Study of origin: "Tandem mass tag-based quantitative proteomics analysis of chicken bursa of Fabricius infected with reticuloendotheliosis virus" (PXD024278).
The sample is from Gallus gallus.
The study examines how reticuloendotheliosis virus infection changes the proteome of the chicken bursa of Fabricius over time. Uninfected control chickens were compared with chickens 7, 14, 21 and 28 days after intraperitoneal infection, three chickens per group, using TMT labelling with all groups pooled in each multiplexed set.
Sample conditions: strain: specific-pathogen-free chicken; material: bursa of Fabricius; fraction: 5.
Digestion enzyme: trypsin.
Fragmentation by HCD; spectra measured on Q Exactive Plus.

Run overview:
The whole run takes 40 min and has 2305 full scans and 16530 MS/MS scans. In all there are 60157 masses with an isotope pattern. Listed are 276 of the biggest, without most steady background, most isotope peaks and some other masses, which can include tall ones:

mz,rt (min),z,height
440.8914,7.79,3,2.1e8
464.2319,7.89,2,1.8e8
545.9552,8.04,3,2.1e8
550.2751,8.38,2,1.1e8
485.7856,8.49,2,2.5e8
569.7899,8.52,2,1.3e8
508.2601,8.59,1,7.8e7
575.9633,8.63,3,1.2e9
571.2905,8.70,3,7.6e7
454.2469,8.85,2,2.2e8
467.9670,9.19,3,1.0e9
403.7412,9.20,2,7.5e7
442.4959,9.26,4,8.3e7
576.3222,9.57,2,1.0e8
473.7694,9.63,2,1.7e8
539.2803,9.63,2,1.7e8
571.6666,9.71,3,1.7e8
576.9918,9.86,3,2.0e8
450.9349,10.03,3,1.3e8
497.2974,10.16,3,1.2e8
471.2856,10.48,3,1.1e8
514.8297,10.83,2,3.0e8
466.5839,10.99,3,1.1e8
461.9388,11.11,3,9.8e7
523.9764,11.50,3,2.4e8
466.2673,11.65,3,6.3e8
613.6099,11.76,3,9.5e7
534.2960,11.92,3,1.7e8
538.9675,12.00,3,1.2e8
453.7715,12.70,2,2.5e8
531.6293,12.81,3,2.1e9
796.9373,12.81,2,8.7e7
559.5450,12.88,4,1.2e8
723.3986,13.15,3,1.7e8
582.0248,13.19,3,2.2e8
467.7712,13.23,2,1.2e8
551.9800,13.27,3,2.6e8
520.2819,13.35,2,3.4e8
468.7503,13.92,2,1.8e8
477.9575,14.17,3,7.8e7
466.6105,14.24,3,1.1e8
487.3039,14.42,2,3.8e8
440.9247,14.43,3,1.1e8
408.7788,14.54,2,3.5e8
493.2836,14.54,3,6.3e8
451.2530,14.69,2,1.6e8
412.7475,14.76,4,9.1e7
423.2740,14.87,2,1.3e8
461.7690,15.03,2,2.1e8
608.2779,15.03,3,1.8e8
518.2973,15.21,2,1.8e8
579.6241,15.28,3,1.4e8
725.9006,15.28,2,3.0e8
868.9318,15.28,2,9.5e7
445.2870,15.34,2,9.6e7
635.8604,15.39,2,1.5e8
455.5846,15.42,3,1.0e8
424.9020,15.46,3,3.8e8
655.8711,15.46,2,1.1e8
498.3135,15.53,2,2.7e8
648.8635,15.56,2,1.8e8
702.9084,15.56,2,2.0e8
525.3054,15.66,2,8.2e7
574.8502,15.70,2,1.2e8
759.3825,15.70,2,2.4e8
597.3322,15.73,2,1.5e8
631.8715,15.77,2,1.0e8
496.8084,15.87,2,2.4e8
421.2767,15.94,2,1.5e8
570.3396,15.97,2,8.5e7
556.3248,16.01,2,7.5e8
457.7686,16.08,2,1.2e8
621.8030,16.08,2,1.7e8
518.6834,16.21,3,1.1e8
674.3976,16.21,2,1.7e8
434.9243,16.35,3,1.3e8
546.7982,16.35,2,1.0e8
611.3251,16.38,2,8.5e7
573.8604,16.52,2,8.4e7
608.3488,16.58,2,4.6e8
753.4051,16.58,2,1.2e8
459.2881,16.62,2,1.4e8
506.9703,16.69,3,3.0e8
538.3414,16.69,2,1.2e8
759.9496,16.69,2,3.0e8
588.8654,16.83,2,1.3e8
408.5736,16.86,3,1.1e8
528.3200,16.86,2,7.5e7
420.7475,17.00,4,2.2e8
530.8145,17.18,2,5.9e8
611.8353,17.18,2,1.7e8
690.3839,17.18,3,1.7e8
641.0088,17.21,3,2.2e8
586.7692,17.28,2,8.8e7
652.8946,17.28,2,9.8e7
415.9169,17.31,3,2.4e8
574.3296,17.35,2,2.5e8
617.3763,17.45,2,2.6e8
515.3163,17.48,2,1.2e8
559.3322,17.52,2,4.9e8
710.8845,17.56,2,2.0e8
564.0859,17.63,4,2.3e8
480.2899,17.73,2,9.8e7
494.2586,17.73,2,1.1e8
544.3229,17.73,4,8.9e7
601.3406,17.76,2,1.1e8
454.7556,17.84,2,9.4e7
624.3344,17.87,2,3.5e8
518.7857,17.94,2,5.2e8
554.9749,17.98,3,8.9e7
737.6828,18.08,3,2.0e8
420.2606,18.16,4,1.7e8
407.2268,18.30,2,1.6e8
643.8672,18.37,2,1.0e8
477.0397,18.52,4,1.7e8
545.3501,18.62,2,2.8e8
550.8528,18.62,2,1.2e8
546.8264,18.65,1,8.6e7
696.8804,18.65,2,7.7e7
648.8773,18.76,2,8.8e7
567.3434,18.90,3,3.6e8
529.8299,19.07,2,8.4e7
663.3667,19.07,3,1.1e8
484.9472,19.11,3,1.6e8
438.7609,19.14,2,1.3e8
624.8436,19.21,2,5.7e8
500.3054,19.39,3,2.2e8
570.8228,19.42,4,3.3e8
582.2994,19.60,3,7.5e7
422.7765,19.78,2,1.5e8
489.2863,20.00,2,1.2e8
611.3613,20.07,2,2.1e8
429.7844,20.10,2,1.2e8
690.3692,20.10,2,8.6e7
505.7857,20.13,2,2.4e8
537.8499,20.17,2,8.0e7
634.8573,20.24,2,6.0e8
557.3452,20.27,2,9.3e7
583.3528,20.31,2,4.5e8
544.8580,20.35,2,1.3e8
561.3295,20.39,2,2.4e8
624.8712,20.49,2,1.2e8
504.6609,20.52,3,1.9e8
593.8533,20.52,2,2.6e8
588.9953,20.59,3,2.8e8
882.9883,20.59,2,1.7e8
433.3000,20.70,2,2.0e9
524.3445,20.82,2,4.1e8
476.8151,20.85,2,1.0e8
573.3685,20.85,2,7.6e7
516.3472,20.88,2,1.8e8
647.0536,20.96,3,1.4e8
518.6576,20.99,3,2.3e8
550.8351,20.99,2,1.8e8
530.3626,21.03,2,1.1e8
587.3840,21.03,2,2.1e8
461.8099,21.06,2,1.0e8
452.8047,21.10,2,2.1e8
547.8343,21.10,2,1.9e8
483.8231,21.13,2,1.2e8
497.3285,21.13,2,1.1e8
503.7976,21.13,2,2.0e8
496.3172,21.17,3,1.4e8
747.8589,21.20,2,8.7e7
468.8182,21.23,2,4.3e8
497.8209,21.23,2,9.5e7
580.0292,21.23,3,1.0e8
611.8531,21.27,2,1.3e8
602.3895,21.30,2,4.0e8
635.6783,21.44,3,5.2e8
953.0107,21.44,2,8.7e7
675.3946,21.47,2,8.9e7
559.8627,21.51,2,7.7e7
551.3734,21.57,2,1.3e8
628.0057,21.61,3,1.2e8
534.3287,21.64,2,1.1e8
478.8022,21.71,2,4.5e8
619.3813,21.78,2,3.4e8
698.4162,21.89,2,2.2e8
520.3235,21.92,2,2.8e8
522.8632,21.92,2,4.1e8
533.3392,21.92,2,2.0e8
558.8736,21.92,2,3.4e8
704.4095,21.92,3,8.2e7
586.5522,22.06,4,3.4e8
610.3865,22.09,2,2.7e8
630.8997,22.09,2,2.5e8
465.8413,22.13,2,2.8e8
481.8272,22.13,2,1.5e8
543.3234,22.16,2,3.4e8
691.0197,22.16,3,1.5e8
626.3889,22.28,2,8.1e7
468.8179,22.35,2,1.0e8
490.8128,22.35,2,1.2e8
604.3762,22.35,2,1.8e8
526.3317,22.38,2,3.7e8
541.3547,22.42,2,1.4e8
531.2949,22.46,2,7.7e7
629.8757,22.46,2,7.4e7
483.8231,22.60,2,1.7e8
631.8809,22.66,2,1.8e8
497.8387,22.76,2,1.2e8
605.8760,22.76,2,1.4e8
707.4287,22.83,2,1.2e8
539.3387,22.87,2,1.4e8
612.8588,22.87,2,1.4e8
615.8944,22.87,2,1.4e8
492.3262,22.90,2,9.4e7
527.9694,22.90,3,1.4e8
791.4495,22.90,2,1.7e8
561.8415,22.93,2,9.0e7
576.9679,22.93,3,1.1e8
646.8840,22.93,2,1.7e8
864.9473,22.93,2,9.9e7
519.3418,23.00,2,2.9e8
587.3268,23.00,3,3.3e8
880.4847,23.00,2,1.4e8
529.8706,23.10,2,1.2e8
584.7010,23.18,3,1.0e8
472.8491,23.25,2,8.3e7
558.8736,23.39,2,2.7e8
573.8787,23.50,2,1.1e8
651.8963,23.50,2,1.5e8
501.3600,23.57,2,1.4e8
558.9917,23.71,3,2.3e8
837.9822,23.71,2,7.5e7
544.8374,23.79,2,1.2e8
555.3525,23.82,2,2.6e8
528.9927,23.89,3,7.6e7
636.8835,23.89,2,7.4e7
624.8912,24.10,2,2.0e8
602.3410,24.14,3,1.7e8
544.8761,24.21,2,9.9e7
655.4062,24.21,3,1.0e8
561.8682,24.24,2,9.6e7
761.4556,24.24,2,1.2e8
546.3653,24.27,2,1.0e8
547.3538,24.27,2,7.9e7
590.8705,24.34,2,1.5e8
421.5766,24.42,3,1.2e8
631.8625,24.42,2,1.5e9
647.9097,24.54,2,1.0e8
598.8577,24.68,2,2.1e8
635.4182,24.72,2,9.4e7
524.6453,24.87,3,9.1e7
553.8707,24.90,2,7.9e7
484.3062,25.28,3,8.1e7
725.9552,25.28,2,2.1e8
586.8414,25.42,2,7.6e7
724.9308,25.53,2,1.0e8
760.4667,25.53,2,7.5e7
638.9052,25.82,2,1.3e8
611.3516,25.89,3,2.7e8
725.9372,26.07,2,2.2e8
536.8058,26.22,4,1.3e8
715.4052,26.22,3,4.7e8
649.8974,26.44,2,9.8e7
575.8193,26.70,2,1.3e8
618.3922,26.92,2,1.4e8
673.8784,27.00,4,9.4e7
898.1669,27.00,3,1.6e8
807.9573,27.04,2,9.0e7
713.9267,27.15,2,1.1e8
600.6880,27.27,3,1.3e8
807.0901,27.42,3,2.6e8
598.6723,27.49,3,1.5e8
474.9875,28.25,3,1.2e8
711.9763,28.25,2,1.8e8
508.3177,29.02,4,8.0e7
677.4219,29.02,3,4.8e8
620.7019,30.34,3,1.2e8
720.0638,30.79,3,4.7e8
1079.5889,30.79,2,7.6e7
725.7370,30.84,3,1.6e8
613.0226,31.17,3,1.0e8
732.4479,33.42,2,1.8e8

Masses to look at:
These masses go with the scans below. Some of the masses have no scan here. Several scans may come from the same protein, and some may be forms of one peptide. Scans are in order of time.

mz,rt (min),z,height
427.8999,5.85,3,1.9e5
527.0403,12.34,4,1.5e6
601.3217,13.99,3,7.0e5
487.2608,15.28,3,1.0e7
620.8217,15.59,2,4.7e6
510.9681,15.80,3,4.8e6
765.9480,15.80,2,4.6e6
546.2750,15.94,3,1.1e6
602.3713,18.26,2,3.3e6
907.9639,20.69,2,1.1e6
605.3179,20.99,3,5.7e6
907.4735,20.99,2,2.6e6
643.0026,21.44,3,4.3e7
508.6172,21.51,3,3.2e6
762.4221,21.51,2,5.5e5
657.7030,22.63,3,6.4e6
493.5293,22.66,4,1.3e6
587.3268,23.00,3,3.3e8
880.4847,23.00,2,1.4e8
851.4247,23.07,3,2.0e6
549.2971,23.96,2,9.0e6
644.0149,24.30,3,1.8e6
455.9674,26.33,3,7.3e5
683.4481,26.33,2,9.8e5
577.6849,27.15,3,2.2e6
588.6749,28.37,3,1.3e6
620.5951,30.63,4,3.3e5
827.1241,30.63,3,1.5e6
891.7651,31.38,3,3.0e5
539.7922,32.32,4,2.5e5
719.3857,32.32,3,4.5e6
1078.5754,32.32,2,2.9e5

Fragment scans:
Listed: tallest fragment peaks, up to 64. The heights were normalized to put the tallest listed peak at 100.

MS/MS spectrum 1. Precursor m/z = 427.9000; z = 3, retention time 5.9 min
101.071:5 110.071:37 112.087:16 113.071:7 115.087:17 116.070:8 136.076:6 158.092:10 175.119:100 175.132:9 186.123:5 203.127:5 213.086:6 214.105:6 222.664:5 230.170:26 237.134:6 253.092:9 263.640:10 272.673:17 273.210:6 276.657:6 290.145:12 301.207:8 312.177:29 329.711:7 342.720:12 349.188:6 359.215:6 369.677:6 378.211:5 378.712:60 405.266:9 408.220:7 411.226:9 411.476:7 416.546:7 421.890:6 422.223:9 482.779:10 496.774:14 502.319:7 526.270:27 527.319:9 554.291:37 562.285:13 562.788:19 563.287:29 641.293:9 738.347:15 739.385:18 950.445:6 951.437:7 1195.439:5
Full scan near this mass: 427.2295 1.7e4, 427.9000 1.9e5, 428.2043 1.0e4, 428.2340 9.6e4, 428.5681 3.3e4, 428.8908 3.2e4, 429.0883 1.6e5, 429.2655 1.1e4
Sequence: [+229.1629]-ASRPDVHDR [99%]
Interpreted peaks:
110.071,imm(H)
112.087,imm(R-NH3)
158.092,y1-NH3
175.119,y1
213.086,internal-PD
214.105,y3++
230.170,cleaved tag
237.134,internal-VH
253.092,internal-HD
263.640,y4++
272.673,b3++
273.210,a1
290.145,y2
301.207,b1
369.677,y6++
378.712,b5++
421.890,parent-H2O+++
422.223,parent-NH3+++
496.774,b7++
526.270,y4
554.291,b8++
641.293,y5
738.347,y6
739.385,b5-NH3

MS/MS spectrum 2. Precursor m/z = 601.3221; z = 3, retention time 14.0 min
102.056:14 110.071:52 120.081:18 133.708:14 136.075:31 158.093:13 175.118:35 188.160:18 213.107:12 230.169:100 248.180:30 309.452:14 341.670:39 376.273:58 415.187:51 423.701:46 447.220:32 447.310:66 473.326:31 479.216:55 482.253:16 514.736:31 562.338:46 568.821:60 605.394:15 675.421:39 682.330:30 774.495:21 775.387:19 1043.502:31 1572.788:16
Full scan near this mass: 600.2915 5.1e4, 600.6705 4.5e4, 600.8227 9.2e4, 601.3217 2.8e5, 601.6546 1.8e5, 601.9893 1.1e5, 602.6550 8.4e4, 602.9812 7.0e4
Sequence: [+229.1629]-DHAEM[+15.9949]QAVIDAK[+229.1629] [99%]
Interpreted peaks:
102.056,imm(E)
110.071,imm(H)
230.169,cleaved tag
341.670,b4++
376.273,y1
415.187,b5++
447.310,y2
479.216,b6++
482.253,b2
514.736,b7++
562.338,y3
675.421,y4
682.330,b4
774.495,y5

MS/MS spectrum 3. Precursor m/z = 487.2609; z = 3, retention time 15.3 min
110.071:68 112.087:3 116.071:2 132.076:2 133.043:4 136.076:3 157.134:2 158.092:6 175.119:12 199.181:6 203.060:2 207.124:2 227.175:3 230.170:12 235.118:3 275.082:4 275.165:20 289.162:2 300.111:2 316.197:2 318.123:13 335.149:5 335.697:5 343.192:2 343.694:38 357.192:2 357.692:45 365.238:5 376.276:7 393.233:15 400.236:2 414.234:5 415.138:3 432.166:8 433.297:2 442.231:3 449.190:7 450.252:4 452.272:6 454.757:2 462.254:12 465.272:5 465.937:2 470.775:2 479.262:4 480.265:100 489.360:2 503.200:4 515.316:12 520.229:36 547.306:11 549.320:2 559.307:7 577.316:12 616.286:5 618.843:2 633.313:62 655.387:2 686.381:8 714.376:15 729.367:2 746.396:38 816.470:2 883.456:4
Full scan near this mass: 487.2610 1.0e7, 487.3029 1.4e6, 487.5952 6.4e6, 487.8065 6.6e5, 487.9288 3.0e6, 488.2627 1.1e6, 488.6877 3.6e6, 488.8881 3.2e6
Sequence: [+229.1629]-YSPHLLANC[+57.0215]R [99%]
Interpreted peaks:
110.071,imm(H)
112.087,imm(R-NH3)
133.043,imm(C(cam))
136.076,imm(Y)
158.092,y1-NH3
175.119,y1
199.181,internal-LL-CO
207.124,internal-PH-CO
227.175,internal-LL
230.170,cleaved tag
235.118,internal-PH
275.082,internal-NC[+57.0215]
318.123,y2-NH3
335.149,y2
357.692,b4++
365.238,a1
393.233,b1
414.234,b5++
432.166,y3-NH3
442.231,y7++
449.190,y3
452.272,a2
462.254,b2-H2O
470.775,b6++
480.265,b2
503.200,y4-NH3
520.229,y4
549.320,a3
559.307,b3-H2O
577.316,b3
616.286,y5-NH3
633.313,y5
686.381,a4
714.376,b4
729.367,y6-NH3
746.396,y6
883.456,y7

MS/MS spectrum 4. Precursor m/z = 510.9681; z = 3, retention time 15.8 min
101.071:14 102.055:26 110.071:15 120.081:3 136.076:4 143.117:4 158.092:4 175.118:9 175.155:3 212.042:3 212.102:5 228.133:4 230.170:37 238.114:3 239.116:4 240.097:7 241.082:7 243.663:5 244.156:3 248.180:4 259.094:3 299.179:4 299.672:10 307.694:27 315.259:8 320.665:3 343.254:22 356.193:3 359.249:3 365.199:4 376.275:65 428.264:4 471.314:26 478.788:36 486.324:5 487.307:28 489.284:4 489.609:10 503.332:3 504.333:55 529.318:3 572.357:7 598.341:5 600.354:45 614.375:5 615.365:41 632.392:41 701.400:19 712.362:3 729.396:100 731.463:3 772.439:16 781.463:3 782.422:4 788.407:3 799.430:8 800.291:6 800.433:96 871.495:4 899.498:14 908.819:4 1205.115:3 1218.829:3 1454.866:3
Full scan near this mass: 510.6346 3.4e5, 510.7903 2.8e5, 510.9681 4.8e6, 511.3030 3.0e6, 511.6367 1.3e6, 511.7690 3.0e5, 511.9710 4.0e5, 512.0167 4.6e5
Sequence: [+229.1629]-LQEEAVQQK[+229.1629] [99%]
Interpreted peaks:
101.071,imm(Q)
102.055,imm(E)
228.133,internal-VQ
230.170,cleaved tag
241.082,internal-EE-H2O
244.156,y2-NH3++
259.094,internal-EE
315.259,a1
343.254,b1
356.193,internal-VQQ
359.249,y1-NH3
376.275,y1
471.314,b2
486.324,y2-H2O
487.307,y2-NH3
504.333,y2
572.357,a3
600.354,b3
615.365,y3-NH3
632.392,y3
701.400,a4
729.396,b4
731.463,y4
772.439,a5
782.422,b5-H2O
800.433,b5
899.498,b6

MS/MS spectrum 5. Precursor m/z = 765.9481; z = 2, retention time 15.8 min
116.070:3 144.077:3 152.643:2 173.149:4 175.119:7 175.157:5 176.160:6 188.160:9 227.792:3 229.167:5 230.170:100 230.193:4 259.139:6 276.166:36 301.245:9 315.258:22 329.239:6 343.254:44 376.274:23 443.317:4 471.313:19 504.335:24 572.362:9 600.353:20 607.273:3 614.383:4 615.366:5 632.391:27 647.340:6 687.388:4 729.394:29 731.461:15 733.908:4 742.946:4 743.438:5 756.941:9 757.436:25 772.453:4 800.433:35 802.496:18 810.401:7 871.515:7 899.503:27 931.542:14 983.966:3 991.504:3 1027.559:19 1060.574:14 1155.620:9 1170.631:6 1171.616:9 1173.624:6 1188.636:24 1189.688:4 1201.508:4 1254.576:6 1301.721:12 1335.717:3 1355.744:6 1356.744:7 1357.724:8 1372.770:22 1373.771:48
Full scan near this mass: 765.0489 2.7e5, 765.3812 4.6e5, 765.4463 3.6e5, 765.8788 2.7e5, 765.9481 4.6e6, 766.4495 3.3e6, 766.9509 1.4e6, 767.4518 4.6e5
Same neutral mass as scan 4, in a different charge state and at about the same time. The peaks in common include scan 4's b3, b4, b5, b6, y1, y2, y3 and y4.
Sequence: [+229.1629]-LQEEAVQQK[+229.1629] [99%]
Interpreted peaks:
230.170,cleaved tag
315.258,a1
343.254,b1
376.274,y1
443.317,a2
471.313,b2
504.335,y2
572.362,a3
600.353,b3
614.383,y3-H2O
615.366,y3-NH3
632.391,y3
729.394,b4
731.461,y4
756.941,parent-H2O++
757.436,parent-NH3++
800.433,b5
802.496,y5
899.503,b6
931.542,y6
1027.559,b7
1060.574,y7
1155.620,b8
1170.631,y8-H2O
1171.616,y8-NH3
1188.636,y8

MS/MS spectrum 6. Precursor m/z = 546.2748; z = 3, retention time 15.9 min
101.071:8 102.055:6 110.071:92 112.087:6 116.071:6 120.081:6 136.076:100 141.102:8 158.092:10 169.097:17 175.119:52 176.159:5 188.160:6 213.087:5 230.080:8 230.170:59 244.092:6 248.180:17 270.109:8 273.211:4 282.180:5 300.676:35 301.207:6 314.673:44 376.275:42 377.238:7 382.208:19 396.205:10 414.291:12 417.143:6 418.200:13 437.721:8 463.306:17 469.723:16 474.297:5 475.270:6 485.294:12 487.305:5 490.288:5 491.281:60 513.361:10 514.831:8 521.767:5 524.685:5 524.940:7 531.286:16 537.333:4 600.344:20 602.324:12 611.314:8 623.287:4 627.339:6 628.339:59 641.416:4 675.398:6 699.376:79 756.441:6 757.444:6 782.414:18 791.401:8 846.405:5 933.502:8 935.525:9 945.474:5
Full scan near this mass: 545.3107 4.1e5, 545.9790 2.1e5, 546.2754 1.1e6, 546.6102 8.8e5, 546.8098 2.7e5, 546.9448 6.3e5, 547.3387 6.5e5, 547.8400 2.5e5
Sequence: [+229.1629]-FNHYM[+15.9949]PAIAGDR [99%]
Interpreted peaks:
110.071,imm(H)
112.087,imm(R-NH3)
120.081,imm(F)
136.076,imm(Y)
141.102,internal-PA-CO
158.092,y1-NH3
169.097,internal-PA
175.119,y1
230.170,cleaved tag
244.092,internal-AGD
282.180,internal-PAI
314.673,b3++
377.238,b1
396.205,b4++
418.200,y4
469.723,b5++
491.281,b2
524.940,parent-CH4SO+++
531.286,y5
600.344,a3
602.324,y6
611.314,b3-NH3
628.339,b3
699.376,y7
782.414,y8-CH4SO
791.401,b4
846.405,y8
945.474,y9-CH4SO

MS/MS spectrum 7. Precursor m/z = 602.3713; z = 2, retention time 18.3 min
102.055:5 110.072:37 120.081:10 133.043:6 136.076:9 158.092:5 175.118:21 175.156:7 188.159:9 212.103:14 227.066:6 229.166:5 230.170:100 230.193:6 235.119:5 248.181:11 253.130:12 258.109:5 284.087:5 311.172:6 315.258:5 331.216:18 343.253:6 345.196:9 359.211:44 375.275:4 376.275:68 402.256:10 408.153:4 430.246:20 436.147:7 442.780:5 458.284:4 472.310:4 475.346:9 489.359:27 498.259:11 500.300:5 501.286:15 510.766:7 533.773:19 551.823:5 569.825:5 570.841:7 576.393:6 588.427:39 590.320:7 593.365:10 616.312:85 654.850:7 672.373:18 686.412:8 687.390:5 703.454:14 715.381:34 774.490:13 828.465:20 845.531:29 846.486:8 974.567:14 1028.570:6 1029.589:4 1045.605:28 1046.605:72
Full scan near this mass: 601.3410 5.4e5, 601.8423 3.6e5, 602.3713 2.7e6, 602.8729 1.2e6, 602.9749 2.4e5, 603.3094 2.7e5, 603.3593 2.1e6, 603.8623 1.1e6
Sequence: [+229.1629]-EAADVLK[+229.1629] [99%]
Interpreted peaks:
102.055,imm(E)
230.170,cleaved tag
258.109,internal-AAD
331.216,a1
359.211,b1
376.275,y1
402.256,a2
430.246,b2
489.359,y2
501.286,b3
588.427,y3
593.365,parent-H2O++
616.312,b4
687.390,a5
703.454,y4
715.381,b5
774.490,y5
828.465,b6
845.531,y6

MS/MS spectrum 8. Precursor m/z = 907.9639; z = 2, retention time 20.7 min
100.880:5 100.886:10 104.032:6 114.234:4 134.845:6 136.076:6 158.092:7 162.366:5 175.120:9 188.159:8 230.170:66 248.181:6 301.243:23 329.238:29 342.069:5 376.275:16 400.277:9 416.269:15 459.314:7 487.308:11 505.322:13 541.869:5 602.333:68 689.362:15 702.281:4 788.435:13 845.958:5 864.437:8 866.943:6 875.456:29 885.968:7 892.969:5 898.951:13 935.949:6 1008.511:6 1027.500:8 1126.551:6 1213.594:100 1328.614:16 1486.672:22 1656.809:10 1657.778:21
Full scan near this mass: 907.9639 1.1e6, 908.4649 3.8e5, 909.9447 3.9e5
Sequence: [+229.1629]-VSAN[+0.9840]SVYGFTGAQAGR [99%]
Interpreted peaks:
136.076,imm(Y)
158.092,y1-NH3
175.120,y1
230.170,cleaved tag
301.243,a1
329.238,b1
416.269,b2
459.314,a3
487.308,b3
602.333,b4
689.362,b5
788.435,b6
864.437,y9
898.951,parent-H2O++
1008.511,b8
1027.500,y10
1126.551,y11
1213.594,y12
1328.614,y13
1486.672,y15

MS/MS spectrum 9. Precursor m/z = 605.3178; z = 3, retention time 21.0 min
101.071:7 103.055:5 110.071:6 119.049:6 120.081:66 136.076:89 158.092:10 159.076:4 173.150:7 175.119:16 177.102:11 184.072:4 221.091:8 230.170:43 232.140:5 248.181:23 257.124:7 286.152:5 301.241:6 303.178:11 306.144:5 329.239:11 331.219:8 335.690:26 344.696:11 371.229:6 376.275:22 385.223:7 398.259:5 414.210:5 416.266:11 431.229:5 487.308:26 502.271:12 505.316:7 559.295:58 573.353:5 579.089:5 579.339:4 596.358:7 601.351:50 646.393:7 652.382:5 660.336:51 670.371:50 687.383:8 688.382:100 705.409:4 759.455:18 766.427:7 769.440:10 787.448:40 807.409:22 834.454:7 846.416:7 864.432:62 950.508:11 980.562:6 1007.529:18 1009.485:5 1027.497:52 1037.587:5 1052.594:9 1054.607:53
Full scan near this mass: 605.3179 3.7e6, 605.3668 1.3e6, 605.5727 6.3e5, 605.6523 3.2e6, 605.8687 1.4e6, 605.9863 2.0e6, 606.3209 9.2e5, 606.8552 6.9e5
Relative to scan 8, this peptide measures about 0.98 Da lighter. Recurring here: scan 8's b1, b2, b3, y1, y9 and y10. Moved by the same mass: that scan's b4 to 601.351, b5 to 688.382, b6 to 787.448, b8 to 1007.529.
Sequence: [+229.1629]-VSANSVYGFTGAQAGR [99%]
Interpreted peaks:
101.071,imm(Q)
120.081,imm(F)
136.076,imm(Y)
158.092,y1-NH3
159.076,internal-SA
175.119,y1
221.091,internal-YG
230.170,cleaved tag
232.140,y2
257.124,internal-GAQ
286.152,y3-NH3
301.241,a1
303.178,y3
306.144,internal-GFT
329.239,b1
398.259,b2-H2O
414.210,y4-NH3
416.266,b2
431.229,y4
487.308,b3
502.271,y5
559.295,y6
573.353,a4
601.351,b4
660.336,y7
670.371,b5-H2O
688.382,b5
759.455,a6
769.440,b6-H2O
787.448,b6
807.409,y8
846.416,y9-H2O
864.432,y9
950.508,b7
1007.529,b8
1009.485,y10-H2O
1027.497,y10

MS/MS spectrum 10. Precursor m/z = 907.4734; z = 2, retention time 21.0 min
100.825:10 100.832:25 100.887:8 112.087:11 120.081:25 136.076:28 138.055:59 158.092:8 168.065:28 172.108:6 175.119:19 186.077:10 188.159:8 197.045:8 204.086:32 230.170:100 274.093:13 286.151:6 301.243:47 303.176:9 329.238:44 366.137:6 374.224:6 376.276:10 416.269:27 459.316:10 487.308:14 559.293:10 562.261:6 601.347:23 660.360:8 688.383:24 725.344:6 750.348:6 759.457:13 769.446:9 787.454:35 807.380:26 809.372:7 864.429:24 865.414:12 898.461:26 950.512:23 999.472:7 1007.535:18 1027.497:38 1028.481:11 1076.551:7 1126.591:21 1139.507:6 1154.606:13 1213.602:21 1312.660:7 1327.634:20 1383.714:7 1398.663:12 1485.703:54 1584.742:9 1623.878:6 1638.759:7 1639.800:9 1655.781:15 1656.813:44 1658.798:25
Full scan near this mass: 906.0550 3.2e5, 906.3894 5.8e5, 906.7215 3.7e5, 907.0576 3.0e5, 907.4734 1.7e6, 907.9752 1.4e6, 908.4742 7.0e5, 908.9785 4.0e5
The same neutral mass as scan 9, in a different charge state and at about the same time. Recurring here: that scan's b6, b7, b8, y1, y3, y6, y9 and y10.
Sequence: [+229.1629]-VSANSVYGFTGAQAGR [99%]
Interpreted peaks:
112.087,imm(R-NH3)
120.081,imm(F)
136.076,imm(Y)
158.092,y1-NH3
175.119,y1
230.170,cleaved tag
286.151,y3-NH3
301.243,a1
303.176,y3
329.238,b1
416.269,b2
459.316,a3
487.308,b3
559.293,y6
601.347,b4
688.383,b5
759.457,a6
769.446,b6-H2O
787.454,b6
864.429,y9
898.461,parent-H2O++
950.512,b7
1007.535,b8
1027.497,y10
1154.606,b9
1213.602,y12
1312.660,b11
1327.634,y13
1383.714,b12
1398.663,y14
1485.703,y15
1639.800,b15

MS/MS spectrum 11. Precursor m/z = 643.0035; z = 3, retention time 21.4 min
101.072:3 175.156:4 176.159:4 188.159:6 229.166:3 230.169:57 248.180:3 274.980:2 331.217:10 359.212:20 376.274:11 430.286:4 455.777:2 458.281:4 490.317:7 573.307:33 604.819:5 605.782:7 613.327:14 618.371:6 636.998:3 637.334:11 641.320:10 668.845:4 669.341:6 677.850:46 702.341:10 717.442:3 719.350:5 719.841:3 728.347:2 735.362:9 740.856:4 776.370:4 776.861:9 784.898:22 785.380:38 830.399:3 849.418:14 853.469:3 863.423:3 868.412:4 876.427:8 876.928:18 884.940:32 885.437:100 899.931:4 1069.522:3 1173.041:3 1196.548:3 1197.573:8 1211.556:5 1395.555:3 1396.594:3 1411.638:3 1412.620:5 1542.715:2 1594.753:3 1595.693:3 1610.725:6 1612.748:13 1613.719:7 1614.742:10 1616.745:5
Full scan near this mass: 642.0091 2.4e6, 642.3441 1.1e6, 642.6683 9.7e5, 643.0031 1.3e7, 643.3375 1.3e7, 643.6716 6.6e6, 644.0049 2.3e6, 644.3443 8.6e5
Sequence: unassigned

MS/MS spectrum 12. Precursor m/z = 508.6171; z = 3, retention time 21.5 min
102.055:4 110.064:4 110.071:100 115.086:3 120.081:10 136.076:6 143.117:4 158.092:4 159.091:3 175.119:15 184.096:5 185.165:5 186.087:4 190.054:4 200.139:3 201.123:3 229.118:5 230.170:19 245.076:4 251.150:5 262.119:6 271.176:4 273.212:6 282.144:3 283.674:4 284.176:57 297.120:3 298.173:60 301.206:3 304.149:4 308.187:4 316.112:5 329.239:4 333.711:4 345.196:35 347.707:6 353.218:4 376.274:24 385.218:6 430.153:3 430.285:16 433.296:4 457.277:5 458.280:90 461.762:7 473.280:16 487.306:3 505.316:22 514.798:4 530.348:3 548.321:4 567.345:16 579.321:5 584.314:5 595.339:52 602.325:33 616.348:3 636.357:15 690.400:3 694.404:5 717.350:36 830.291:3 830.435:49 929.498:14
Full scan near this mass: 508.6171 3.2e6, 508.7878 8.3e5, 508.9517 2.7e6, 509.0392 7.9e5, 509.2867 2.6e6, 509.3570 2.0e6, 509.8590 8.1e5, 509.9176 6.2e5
Sequence: [+229.1629]-DLHVLDEANLR [99%]
Interpreted peaks:
102.055,imm(E)
110.071,imm(H)
158.092,y1-NH3
175.119,y1
186.087,internal-AN
201.123,internal-LD-CO
229.118,internal-LD
230.170,cleaved tag
245.076,internal-DE
251.150,internal-LH
271.176,y2-NH3
298.173,b3++
316.112,internal-DEA
345.196,b1
347.707,b4++
385.218,y3-NH3
430.153,internal-DEAN
430.285,a2
458.280,b2
461.762,b6++
473.280,y4
567.345,a3
584.314,y5-H2O
595.339,b3
602.325,y5
694.404,b4
717.350,y6
830.435,y7
929.498,y8

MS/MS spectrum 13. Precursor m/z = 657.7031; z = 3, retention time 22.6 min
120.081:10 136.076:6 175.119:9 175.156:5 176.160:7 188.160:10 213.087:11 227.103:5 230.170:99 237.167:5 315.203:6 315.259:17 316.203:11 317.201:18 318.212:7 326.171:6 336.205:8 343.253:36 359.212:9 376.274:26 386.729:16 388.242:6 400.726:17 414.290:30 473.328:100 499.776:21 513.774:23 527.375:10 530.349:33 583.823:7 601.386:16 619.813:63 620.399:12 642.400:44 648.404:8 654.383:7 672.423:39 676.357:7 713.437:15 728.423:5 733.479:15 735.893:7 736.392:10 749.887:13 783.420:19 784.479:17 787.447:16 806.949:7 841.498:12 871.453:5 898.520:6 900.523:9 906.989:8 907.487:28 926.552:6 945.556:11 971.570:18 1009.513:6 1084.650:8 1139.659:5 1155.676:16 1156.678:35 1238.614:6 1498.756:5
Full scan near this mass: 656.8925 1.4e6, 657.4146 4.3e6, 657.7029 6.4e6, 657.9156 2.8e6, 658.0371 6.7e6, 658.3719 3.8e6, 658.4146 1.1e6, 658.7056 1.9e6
Sequence: [+229.1629]-EVGREPEPDLFPK[+229.1629] [99%]
Interpreted peaks:
120.081,imm(F)
230.170,cleaved tag
237.167,y2++
326.171,internal-PDL
336.205,b4++
359.212,b1
376.274,y1
400.726,b5++
473.328,y2
513.774,b7++
619.813,b9++
620.399,y3
654.383,b4-NH3
676.357,b10++
733.479,y4
749.887,b11++
783.420,b5-NH3
806.949,y12++
945.556,y6
1009.513,b7-NH3
1238.614,b9
1498.756,b11

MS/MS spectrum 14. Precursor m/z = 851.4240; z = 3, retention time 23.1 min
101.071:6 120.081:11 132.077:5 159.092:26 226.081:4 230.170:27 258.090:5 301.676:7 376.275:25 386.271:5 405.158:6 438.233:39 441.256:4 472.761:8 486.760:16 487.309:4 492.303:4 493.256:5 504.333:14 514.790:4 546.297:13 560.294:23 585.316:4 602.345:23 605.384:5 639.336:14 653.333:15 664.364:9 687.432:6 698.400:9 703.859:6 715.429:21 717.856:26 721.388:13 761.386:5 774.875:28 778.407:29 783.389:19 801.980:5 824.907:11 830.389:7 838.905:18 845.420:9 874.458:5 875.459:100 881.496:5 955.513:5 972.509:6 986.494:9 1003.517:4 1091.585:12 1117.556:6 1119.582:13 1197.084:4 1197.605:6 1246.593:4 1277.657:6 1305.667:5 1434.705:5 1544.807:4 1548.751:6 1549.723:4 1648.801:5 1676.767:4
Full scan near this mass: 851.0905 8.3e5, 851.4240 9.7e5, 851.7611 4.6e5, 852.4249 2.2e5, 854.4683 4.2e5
Sequence: [+229.1629]-RSEIPC[+57.0215]FWENQPGGC[+57.0215]QK[+229.1629] selected as M+1 [99%]
Interpreted peaks:
101.071,imm(Q)
120.081,imm(F)
159.092,imm(W)
230.170,cleaved tag
258.090,internal-PC[+57.0215]
301.676,b3++
376.275,y1
386.271,b1
405.158,internal-PC[+57.0215]F
438.233,y6++
486.760,b6++
487.309,y2-NH3
504.333,y2
560.294,b7++
585.316,b3-NH3
602.345,b3
653.333,b8++
664.364,y3
687.432,a4
698.400,b4-NH3
715.429,b4
717.856,b9++
721.388,y4
761.386,y5-NH3
774.875,b10++
778.407,y5
830.389,b11-NH3++
838.905,b11++
845.420,parent-NH3+++
875.459,y6
972.509,b6
986.494,y7-NH3
1003.517,y7
1091.585,a7
1117.556,y8
1119.582,b7
1246.593,y9
1277.657,a8
1305.667,b8
1434.705,b9
1548.751,b10

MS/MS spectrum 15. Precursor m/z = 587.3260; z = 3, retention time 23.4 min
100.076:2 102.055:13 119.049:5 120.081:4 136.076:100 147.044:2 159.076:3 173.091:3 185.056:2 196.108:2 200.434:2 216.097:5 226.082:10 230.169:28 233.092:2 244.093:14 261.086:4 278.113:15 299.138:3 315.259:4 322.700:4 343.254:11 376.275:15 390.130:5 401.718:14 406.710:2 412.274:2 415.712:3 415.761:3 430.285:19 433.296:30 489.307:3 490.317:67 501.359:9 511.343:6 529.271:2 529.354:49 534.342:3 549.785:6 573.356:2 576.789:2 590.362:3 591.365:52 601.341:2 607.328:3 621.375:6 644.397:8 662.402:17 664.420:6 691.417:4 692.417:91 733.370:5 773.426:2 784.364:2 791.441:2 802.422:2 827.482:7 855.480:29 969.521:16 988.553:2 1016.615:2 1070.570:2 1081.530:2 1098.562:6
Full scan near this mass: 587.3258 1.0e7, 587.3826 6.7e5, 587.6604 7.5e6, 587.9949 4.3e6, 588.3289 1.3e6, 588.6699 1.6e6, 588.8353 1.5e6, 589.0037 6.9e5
Sequence: [+229.1629]-ISVYYNEATGGK[+229.1629] [99%]
Interpreted peaks:
102.055,imm(E)
136.076,imm(Y)
159.076,internal-TG
173.091,internal-AT
216.097,internal-TGG
226.082,internal-NE-H2O
230.169,cleaved tag
244.093,internal-NE
278.113,internal-YN
315.259,a1
322.700,y5-H2O++
343.254,b1
376.275,y1
412.274,b2-H2O
430.285,b2
433.296,y2
490.317,y3
501.359,a3
511.343,b3-H2O
529.354,b3
573.356,y4-H2O
591.365,y4
644.397,y5-H2O
662.402,y5
664.420,a4
692.417,b4
773.426,y6-H2O
791.441,y6
827.482,a5
855.480,b5
969.521,b6
1070.570,a7
1081.530,b7-NH3
1098.562,b7

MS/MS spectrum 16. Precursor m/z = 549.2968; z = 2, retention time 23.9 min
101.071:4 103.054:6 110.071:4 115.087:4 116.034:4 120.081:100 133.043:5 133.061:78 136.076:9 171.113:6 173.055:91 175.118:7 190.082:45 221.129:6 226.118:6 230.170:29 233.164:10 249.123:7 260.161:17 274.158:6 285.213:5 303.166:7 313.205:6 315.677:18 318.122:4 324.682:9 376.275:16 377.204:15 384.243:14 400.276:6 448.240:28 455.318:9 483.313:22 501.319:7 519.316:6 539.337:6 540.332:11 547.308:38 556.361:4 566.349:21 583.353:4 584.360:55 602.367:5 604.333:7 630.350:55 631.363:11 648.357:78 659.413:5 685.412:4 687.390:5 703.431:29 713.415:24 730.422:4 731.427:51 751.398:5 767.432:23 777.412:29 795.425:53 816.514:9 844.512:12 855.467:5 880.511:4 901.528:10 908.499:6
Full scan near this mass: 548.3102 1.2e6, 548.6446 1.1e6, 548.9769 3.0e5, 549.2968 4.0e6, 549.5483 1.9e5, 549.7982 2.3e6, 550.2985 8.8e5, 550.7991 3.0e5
Sequence: [+229.1629]-M[+15.9949]AVTFIGN [99%]
Interpreted peaks:
116.034,y1-NH3
120.081,imm(F)
133.061,y1
171.113,internal-AV
173.055,y2-NH3
190.082,y2
221.129,internal-TF-CO
230.170,cleaved tag
249.123,internal-TF
303.166,y3
377.204,b1
384.243,b2-CH4SO
448.240,b2
483.313,b3-CH4SO
519.316,a3
547.308,b3
584.360,b4-CH4SO
630.350,b4-H2O
648.357,b4
731.427,b5-CH4SO
767.432,a5
777.412,b5-H2O
795.425,b5
844.512,b6-CH4SO
880.511,a6
901.528,b7-CH4SO
908.499,b6

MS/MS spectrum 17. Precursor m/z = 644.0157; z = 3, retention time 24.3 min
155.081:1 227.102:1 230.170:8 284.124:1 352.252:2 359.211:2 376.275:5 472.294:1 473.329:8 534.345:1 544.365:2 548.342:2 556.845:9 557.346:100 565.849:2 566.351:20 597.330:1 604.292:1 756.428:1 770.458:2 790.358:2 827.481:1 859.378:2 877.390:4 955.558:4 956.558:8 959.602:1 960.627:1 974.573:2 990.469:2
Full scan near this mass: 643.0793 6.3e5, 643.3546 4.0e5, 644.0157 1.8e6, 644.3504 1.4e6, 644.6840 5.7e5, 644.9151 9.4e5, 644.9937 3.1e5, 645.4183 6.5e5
Sequence: [+229.1629]-NMEADSLIGPEAPK[+229.1629] [99%]
Interpreted peaks:
230.170,cleaved tag
376.275,y1
473.329,y2
544.365,y3
604.292,b3
770.458,y5
790.358,b5
827.481,y6
859.378,b6-H2O
877.390,b6
990.469,b7

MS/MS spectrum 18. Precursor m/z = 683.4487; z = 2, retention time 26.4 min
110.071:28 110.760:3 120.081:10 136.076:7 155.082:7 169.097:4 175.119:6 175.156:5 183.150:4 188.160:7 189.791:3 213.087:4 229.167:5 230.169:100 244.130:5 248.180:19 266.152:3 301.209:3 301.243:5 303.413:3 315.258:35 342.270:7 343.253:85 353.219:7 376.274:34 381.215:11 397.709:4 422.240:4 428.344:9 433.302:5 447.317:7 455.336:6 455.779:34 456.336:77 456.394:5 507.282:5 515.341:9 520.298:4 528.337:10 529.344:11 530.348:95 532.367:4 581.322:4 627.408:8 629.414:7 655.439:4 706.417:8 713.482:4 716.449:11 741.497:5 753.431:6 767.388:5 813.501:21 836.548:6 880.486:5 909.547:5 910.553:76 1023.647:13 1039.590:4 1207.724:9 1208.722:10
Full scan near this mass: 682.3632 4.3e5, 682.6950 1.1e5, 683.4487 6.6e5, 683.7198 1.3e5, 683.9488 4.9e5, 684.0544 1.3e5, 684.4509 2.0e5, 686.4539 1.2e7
Sequence: [+229.1629]-ILPPSVPGK[+229.1629] [99%]
Interpreted peaks:
155.082,internal-PG
230.169,cleaved tag
315.258,a1
343.253,b1
376.274,y1
381.215,internal-PPSV
428.344,a2
455.779,y7++
456.336,b2
530.348,y3
629.414,y4
716.449,y5
813.501,y6
836.548,b6
910.553,y7

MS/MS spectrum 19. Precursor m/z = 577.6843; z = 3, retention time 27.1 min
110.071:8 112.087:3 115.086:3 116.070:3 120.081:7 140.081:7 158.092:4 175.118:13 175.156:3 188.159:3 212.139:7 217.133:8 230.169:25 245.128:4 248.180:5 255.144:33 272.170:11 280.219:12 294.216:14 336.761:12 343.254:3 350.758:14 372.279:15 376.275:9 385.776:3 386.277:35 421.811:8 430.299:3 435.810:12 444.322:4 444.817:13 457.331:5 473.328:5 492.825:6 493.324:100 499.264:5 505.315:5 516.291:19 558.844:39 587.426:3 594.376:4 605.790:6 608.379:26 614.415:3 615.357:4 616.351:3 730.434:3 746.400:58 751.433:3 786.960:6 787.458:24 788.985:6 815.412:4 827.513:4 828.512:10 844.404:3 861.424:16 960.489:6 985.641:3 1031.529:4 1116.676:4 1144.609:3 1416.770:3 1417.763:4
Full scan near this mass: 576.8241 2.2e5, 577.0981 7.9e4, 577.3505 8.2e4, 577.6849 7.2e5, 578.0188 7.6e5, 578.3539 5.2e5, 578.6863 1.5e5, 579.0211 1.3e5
Sequence: [+229.1629]-K[+229.1629]LAVN[+0.9840]MVPFPR [99%]
Interpreted peaks:
112.087,imm(R-NH3)
120.081,imm(F)
158.092,y1-NH3
175.118,y1
217.133,internal-PF-CO
230.169,cleaved tag
245.128,internal-PF
255.144,y2-NH3
272.170,y2
294.216,b1++
350.758,b2++
386.277,b3++
435.810,b4++
493.324,b5++
499.264,y4-NH3
516.291,y4
558.844,b6++
587.426,b1
608.379,b7++
615.357,y5
730.434,b9++
746.400,y6
844.404,y7-NH3
861.424,y7
960.489,y8
985.641,b5
1031.529,y9
1116.676,b6
1144.609,y10

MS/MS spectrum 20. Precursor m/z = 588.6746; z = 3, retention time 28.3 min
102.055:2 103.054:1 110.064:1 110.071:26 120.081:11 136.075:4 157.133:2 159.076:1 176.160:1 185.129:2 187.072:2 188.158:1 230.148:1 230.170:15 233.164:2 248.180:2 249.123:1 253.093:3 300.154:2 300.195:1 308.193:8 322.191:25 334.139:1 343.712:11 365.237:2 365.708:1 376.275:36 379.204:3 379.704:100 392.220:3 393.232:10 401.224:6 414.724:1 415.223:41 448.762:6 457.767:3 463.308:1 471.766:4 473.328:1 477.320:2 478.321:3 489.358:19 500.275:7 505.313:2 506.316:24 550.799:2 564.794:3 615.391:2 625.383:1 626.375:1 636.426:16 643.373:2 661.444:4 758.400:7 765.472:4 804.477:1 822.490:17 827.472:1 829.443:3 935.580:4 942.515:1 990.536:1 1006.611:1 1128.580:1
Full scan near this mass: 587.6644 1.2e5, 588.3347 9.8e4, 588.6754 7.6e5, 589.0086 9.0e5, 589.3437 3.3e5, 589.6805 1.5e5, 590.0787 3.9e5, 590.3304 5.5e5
Sequence: [+229.1629]-YLHDALGEFIK[+229.1629] [99%]
Interpreted peaks:
102.055,imm(E)
110.071,imm(H)
120.081,imm(F)
136.075,imm(Y)
157.133,internal-AL-CO
159.076,internal-DA-CO
185.129,internal-AL
187.072,internal-DA
230.170,cleaved tag
253.093,internal-HD
300.154,internal-DAL
322.191,b3++
334.139,internal-GEF
365.237,a1
376.275,y1
379.704,b4++
393.232,b1
415.223,b5++
471.766,b6++
478.321,a2
489.358,y2
500.275,b7++
506.316,b2
564.794,b8++
636.426,y3
643.373,b3
758.400,b4
765.472,y4
804.477,y5-H2O
822.490,y5
829.443,b5
935.580,y6
942.515,b6
1006.611,y7
1128.580,b8

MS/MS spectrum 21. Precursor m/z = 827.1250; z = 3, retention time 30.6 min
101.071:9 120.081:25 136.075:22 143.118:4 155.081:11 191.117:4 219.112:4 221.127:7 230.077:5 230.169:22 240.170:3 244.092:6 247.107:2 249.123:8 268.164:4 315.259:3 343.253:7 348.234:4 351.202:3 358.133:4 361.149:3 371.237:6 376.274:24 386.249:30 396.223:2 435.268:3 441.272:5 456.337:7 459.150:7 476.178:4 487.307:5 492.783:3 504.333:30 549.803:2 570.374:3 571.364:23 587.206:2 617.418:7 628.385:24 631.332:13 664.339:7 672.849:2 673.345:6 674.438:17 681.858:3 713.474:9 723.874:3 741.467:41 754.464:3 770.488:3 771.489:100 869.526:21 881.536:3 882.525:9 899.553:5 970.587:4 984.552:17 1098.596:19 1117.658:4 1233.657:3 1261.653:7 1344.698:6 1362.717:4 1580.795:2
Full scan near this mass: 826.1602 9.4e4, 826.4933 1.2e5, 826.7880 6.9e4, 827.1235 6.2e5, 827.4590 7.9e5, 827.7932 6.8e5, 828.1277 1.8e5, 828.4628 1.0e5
Sequence: [+229.1629]-LLDGIQDNYTFAQPGIQK[+229.1629] [99%]
Interpreted peaks:
101.071,imm(Q)
120.081,imm(F)
136.075,imm(Y)
155.081,internal-PG
191.117,internal-FA-CO
219.112,internal-FA
221.127,internal-TF-CO
230.077,internal-DN
230.169,cleaved tag
244.092,internal-QD
249.123,internal-TF
268.164,internal-PGI
315.259,a1
343.253,b1
358.133,internal-QDN
376.274,y1
386.249,y5++
396.223,internal-QPGI
456.337,b2
487.307,y2-NH3
504.333,y2
571.364,b3
617.418,y3
628.385,b4
674.438,y4
713.474,a5
741.467,b5
754.464,y5-NH3
771.489,y5
869.526,b6
882.525,y6-NH3
899.553,y6
970.587,y7
984.552,b7
1098.596,b8
1117.658,y8
1233.657,a9
1261.653,b9
1344.698,b10-H2O
1362.717,b10

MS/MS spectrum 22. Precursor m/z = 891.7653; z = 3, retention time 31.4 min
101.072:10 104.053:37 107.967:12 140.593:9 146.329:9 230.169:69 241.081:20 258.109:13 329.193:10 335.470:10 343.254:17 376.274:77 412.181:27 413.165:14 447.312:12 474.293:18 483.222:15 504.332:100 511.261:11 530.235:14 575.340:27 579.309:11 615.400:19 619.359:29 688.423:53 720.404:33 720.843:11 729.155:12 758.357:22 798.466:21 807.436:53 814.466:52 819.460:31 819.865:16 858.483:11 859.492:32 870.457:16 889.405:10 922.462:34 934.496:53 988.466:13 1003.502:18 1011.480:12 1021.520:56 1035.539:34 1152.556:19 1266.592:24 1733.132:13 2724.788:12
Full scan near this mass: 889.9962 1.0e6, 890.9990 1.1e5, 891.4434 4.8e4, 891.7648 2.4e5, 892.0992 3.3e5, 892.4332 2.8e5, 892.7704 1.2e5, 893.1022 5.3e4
Sequence: [+229.1629]-LMTIMDSMNDQELDSTDGAK[+229.1629] [99%]
Interpreted peaks:
101.072,imm(Q)
104.053,imm(M)
230.169,cleaved tag
258.109,internal-QE
343.254,b1
376.274,y1
447.312,y2
474.293,b2
504.332,y3
575.340,b3
619.359,y4
688.423,b4
720.404,y5
807.436,y6
819.460,b5
922.462,y7
934.496,b6
1003.502,b7-H2O
1021.520,b7
1035.539,y8
1152.556,b8
1266.592,b9

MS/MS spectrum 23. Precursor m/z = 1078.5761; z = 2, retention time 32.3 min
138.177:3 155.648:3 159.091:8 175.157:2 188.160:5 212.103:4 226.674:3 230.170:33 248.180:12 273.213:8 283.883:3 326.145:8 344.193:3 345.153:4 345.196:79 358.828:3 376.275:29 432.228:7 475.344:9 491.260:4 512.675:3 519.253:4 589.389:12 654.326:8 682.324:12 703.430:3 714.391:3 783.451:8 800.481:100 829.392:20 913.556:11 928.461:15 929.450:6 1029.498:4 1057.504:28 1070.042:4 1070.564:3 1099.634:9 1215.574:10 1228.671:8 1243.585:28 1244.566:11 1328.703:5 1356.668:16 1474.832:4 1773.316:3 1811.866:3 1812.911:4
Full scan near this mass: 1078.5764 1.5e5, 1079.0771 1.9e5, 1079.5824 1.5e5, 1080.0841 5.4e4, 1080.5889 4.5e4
Sequence: [+229.1629]-N[+0.9840]SSYFVEWIPNNVK[+229.1629] [99%]
Interpreted peaks:
159.091,imm(W)
212.103,internal-PN
230.170,cleaved tag
326.145,internal-PNN
345.196,b1
376.275,y1
432.228,b2
475.344,y2
491.260,a3
589.389,y3
654.326,a4
682.324,b4
703.430,y4
783.451,y5-NH3
800.481,y5
829.392,b5
913.556,y6
928.461,b6
1057.504,b7
1099.634,y7
1243.585,b8
1356.668,b9
1474.832,y10

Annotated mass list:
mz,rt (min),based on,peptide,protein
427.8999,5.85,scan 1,[+229.1629]-ASRPDVHDR,POLD1
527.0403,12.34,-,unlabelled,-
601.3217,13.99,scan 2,[+229.1629]-DHAEM[+15.9949]QAVIDAK[+229.1629],SYNGAP1
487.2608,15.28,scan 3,[+229.1629]-YSPHLLANC[+57.0215]R,ADA
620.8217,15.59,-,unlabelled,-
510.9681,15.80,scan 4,[+229.1629]-LQEEAVQQK[+229.1629],Peter pan homolog (A0A8V0X785)
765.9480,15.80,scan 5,[+229.1629]-LQEEAVQQK[+229.1629],Peter pan homolog (A0A8V0X785)
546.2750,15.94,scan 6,[+229.1629]-FNHYM[+15.9949]PAIAGDR,ADA
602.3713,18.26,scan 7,[+229.1629]-EAADVLK[+229.1629],Exocyst complex component Sec3 PIP2-binding N-terminal domain-containing protein (A0A8V0YGK5)
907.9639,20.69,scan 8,[+229.1629]-VSAN[+0.9840]SVYGFTGAQAGR,POLD1
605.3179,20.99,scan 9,[+229.1629]-VSANSVYGFTGAQAGR,POLD1
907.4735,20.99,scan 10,[+229.1629]-VSANSVYGFTGAQAGR,POLD1
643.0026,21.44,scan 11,unlabelled,-
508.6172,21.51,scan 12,[+229.1629]-DLHVLDEANLR,Exocyst complex component Sec3 PIP2-binding N-terminal domain-containing protein (A0A8V0YGK5)
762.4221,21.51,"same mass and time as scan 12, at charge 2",[+229.1629]-DLHVLDEANLR,Exocyst complex component Sec3 PIP2-binding N-terminal domain-containing protein (A0A8V0YGK5)
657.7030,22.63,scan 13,[+229.1629]-EVGREPEPDLFPK[+229.1629],Peter pan homolog (A0A8V0X785)
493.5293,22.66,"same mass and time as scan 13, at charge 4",[+229.1629]-EVGREPEPDLFPK[+229.1629],Peter pan homolog (A0A8V0X785)
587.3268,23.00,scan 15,[+229.1629]-ISVYYNEATGGK[+229.1629],Tubulin beta-7 chain (P09244)
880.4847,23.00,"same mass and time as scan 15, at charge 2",[+229.1629]-ISVYYNEATGGK[+229.1629],Tubulin beta-7 chain (P09244)
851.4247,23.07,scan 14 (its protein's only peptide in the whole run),[+229.1629]-RSEIPC[+57.0215]FWENQPGGC[+57.0215]QK[+229.1629] selected as M+1,ZC3H11A (rests on one peptide)
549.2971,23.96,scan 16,[+229.1629]-M[+15.9949]AVTFIGN,Tubulin beta-7 chain (P09244)
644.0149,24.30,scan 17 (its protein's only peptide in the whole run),[+229.1629]-NMEADSLIGPEAPK[+229.1629],NKAPL (rests on one peptide)
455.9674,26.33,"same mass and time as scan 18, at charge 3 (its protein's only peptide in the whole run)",[+229.1629]-ILPPSVPGK[+229.1629],ZC3H11A (rests on one peptide)
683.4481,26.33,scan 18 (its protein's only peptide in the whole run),[+229.1629]-ILPPSVPGK[+229.1629],ZC3H11A (rests on one peptide)
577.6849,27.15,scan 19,[+229.1629]-K[+229.1629]LAVN[+0.9840]MVPFPR,Tubulin beta-7 chain (P09244)
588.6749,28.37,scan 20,[+229.1629]-YLHDALGEFIK[+229.1629],SYNGAP1
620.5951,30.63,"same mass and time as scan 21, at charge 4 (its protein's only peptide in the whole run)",[+229.1629]-LLDGIQDNYTFAQPGIQK[+229.1629],TBC1D22A (rests on one peptide)
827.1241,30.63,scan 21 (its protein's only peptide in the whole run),[+229.1629]-LLDGIQDNYTFAQPGIQK[+229.1629],TBC1D22A (rests on one peptide)
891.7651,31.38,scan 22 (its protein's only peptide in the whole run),[+229.1629]-LMTIMDSMNDQELDSTDGAK[+229.1629],SRP54 (rests on one peptide)
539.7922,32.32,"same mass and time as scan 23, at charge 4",[+229.1629]-N[+0.9840]SSYFVEWIPNNVK[+229.1629],Tubulin beta-7 chain (P09244)
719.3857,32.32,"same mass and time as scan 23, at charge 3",[+229.1629]-N[+0.9840]SSYFVEWIPNNVK[+229.1629],Tubulin beta-7 chain (P09244)
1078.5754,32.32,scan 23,[+229.1629]-N[+0.9840]SSYFVEWIPNNVK[+229.1629],Tubulin beta-7 chain (P09244)

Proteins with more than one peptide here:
- Scans 1, 8, 9 and 10: 2 peptides of DNA polymerase (POLD1, A0A8V0X331). These scans cover residues 285-300 and 405-413 of its 519 residues.
- Scans 2 and 20: 2 peptides of Synaptic Ras GTPase activating protein 1 (SYNGAP1, A0A8V0YAH9). These scans cover residues 668-678 and 1346-1357 of its 1418 residues.
- Scans 3 and 6: 2 peptides of Adenosine deaminase (ADA, Q5ZKP6). These scans cover residues 66-77 and 103-112 of its 357 residues.
- Scans 4, 5 and 13: 2 peptides of Peter pan homolog (LOC107051197, A0A8V0X785). These scans cover residues 328-336 and 388-400 of its 600 residues.
- Scans 7 and 12: 2 peptides of Exocyst complex component Sec3 PIP2-binding N-terminal domain-containing protein (LOC422308, A0A8V0YGK5). These scans cover residues 168-174 and 196-206 of its 861 residues.
- Scans 14 and 18: 2 peptides of Zinc finger CCCH domain-containing protein 11A (ZC3H11A, Q5ZJJ1). These scans cover residues 61-77 and 415-423 of its 723 residues.
- Scans 15, 16, 19 and 23: 4 peptides of Tubulin beta-7 chain (P09244). These scans cover residues 47-58, 252-262, 337-350 and 363-370 of its 444 residues.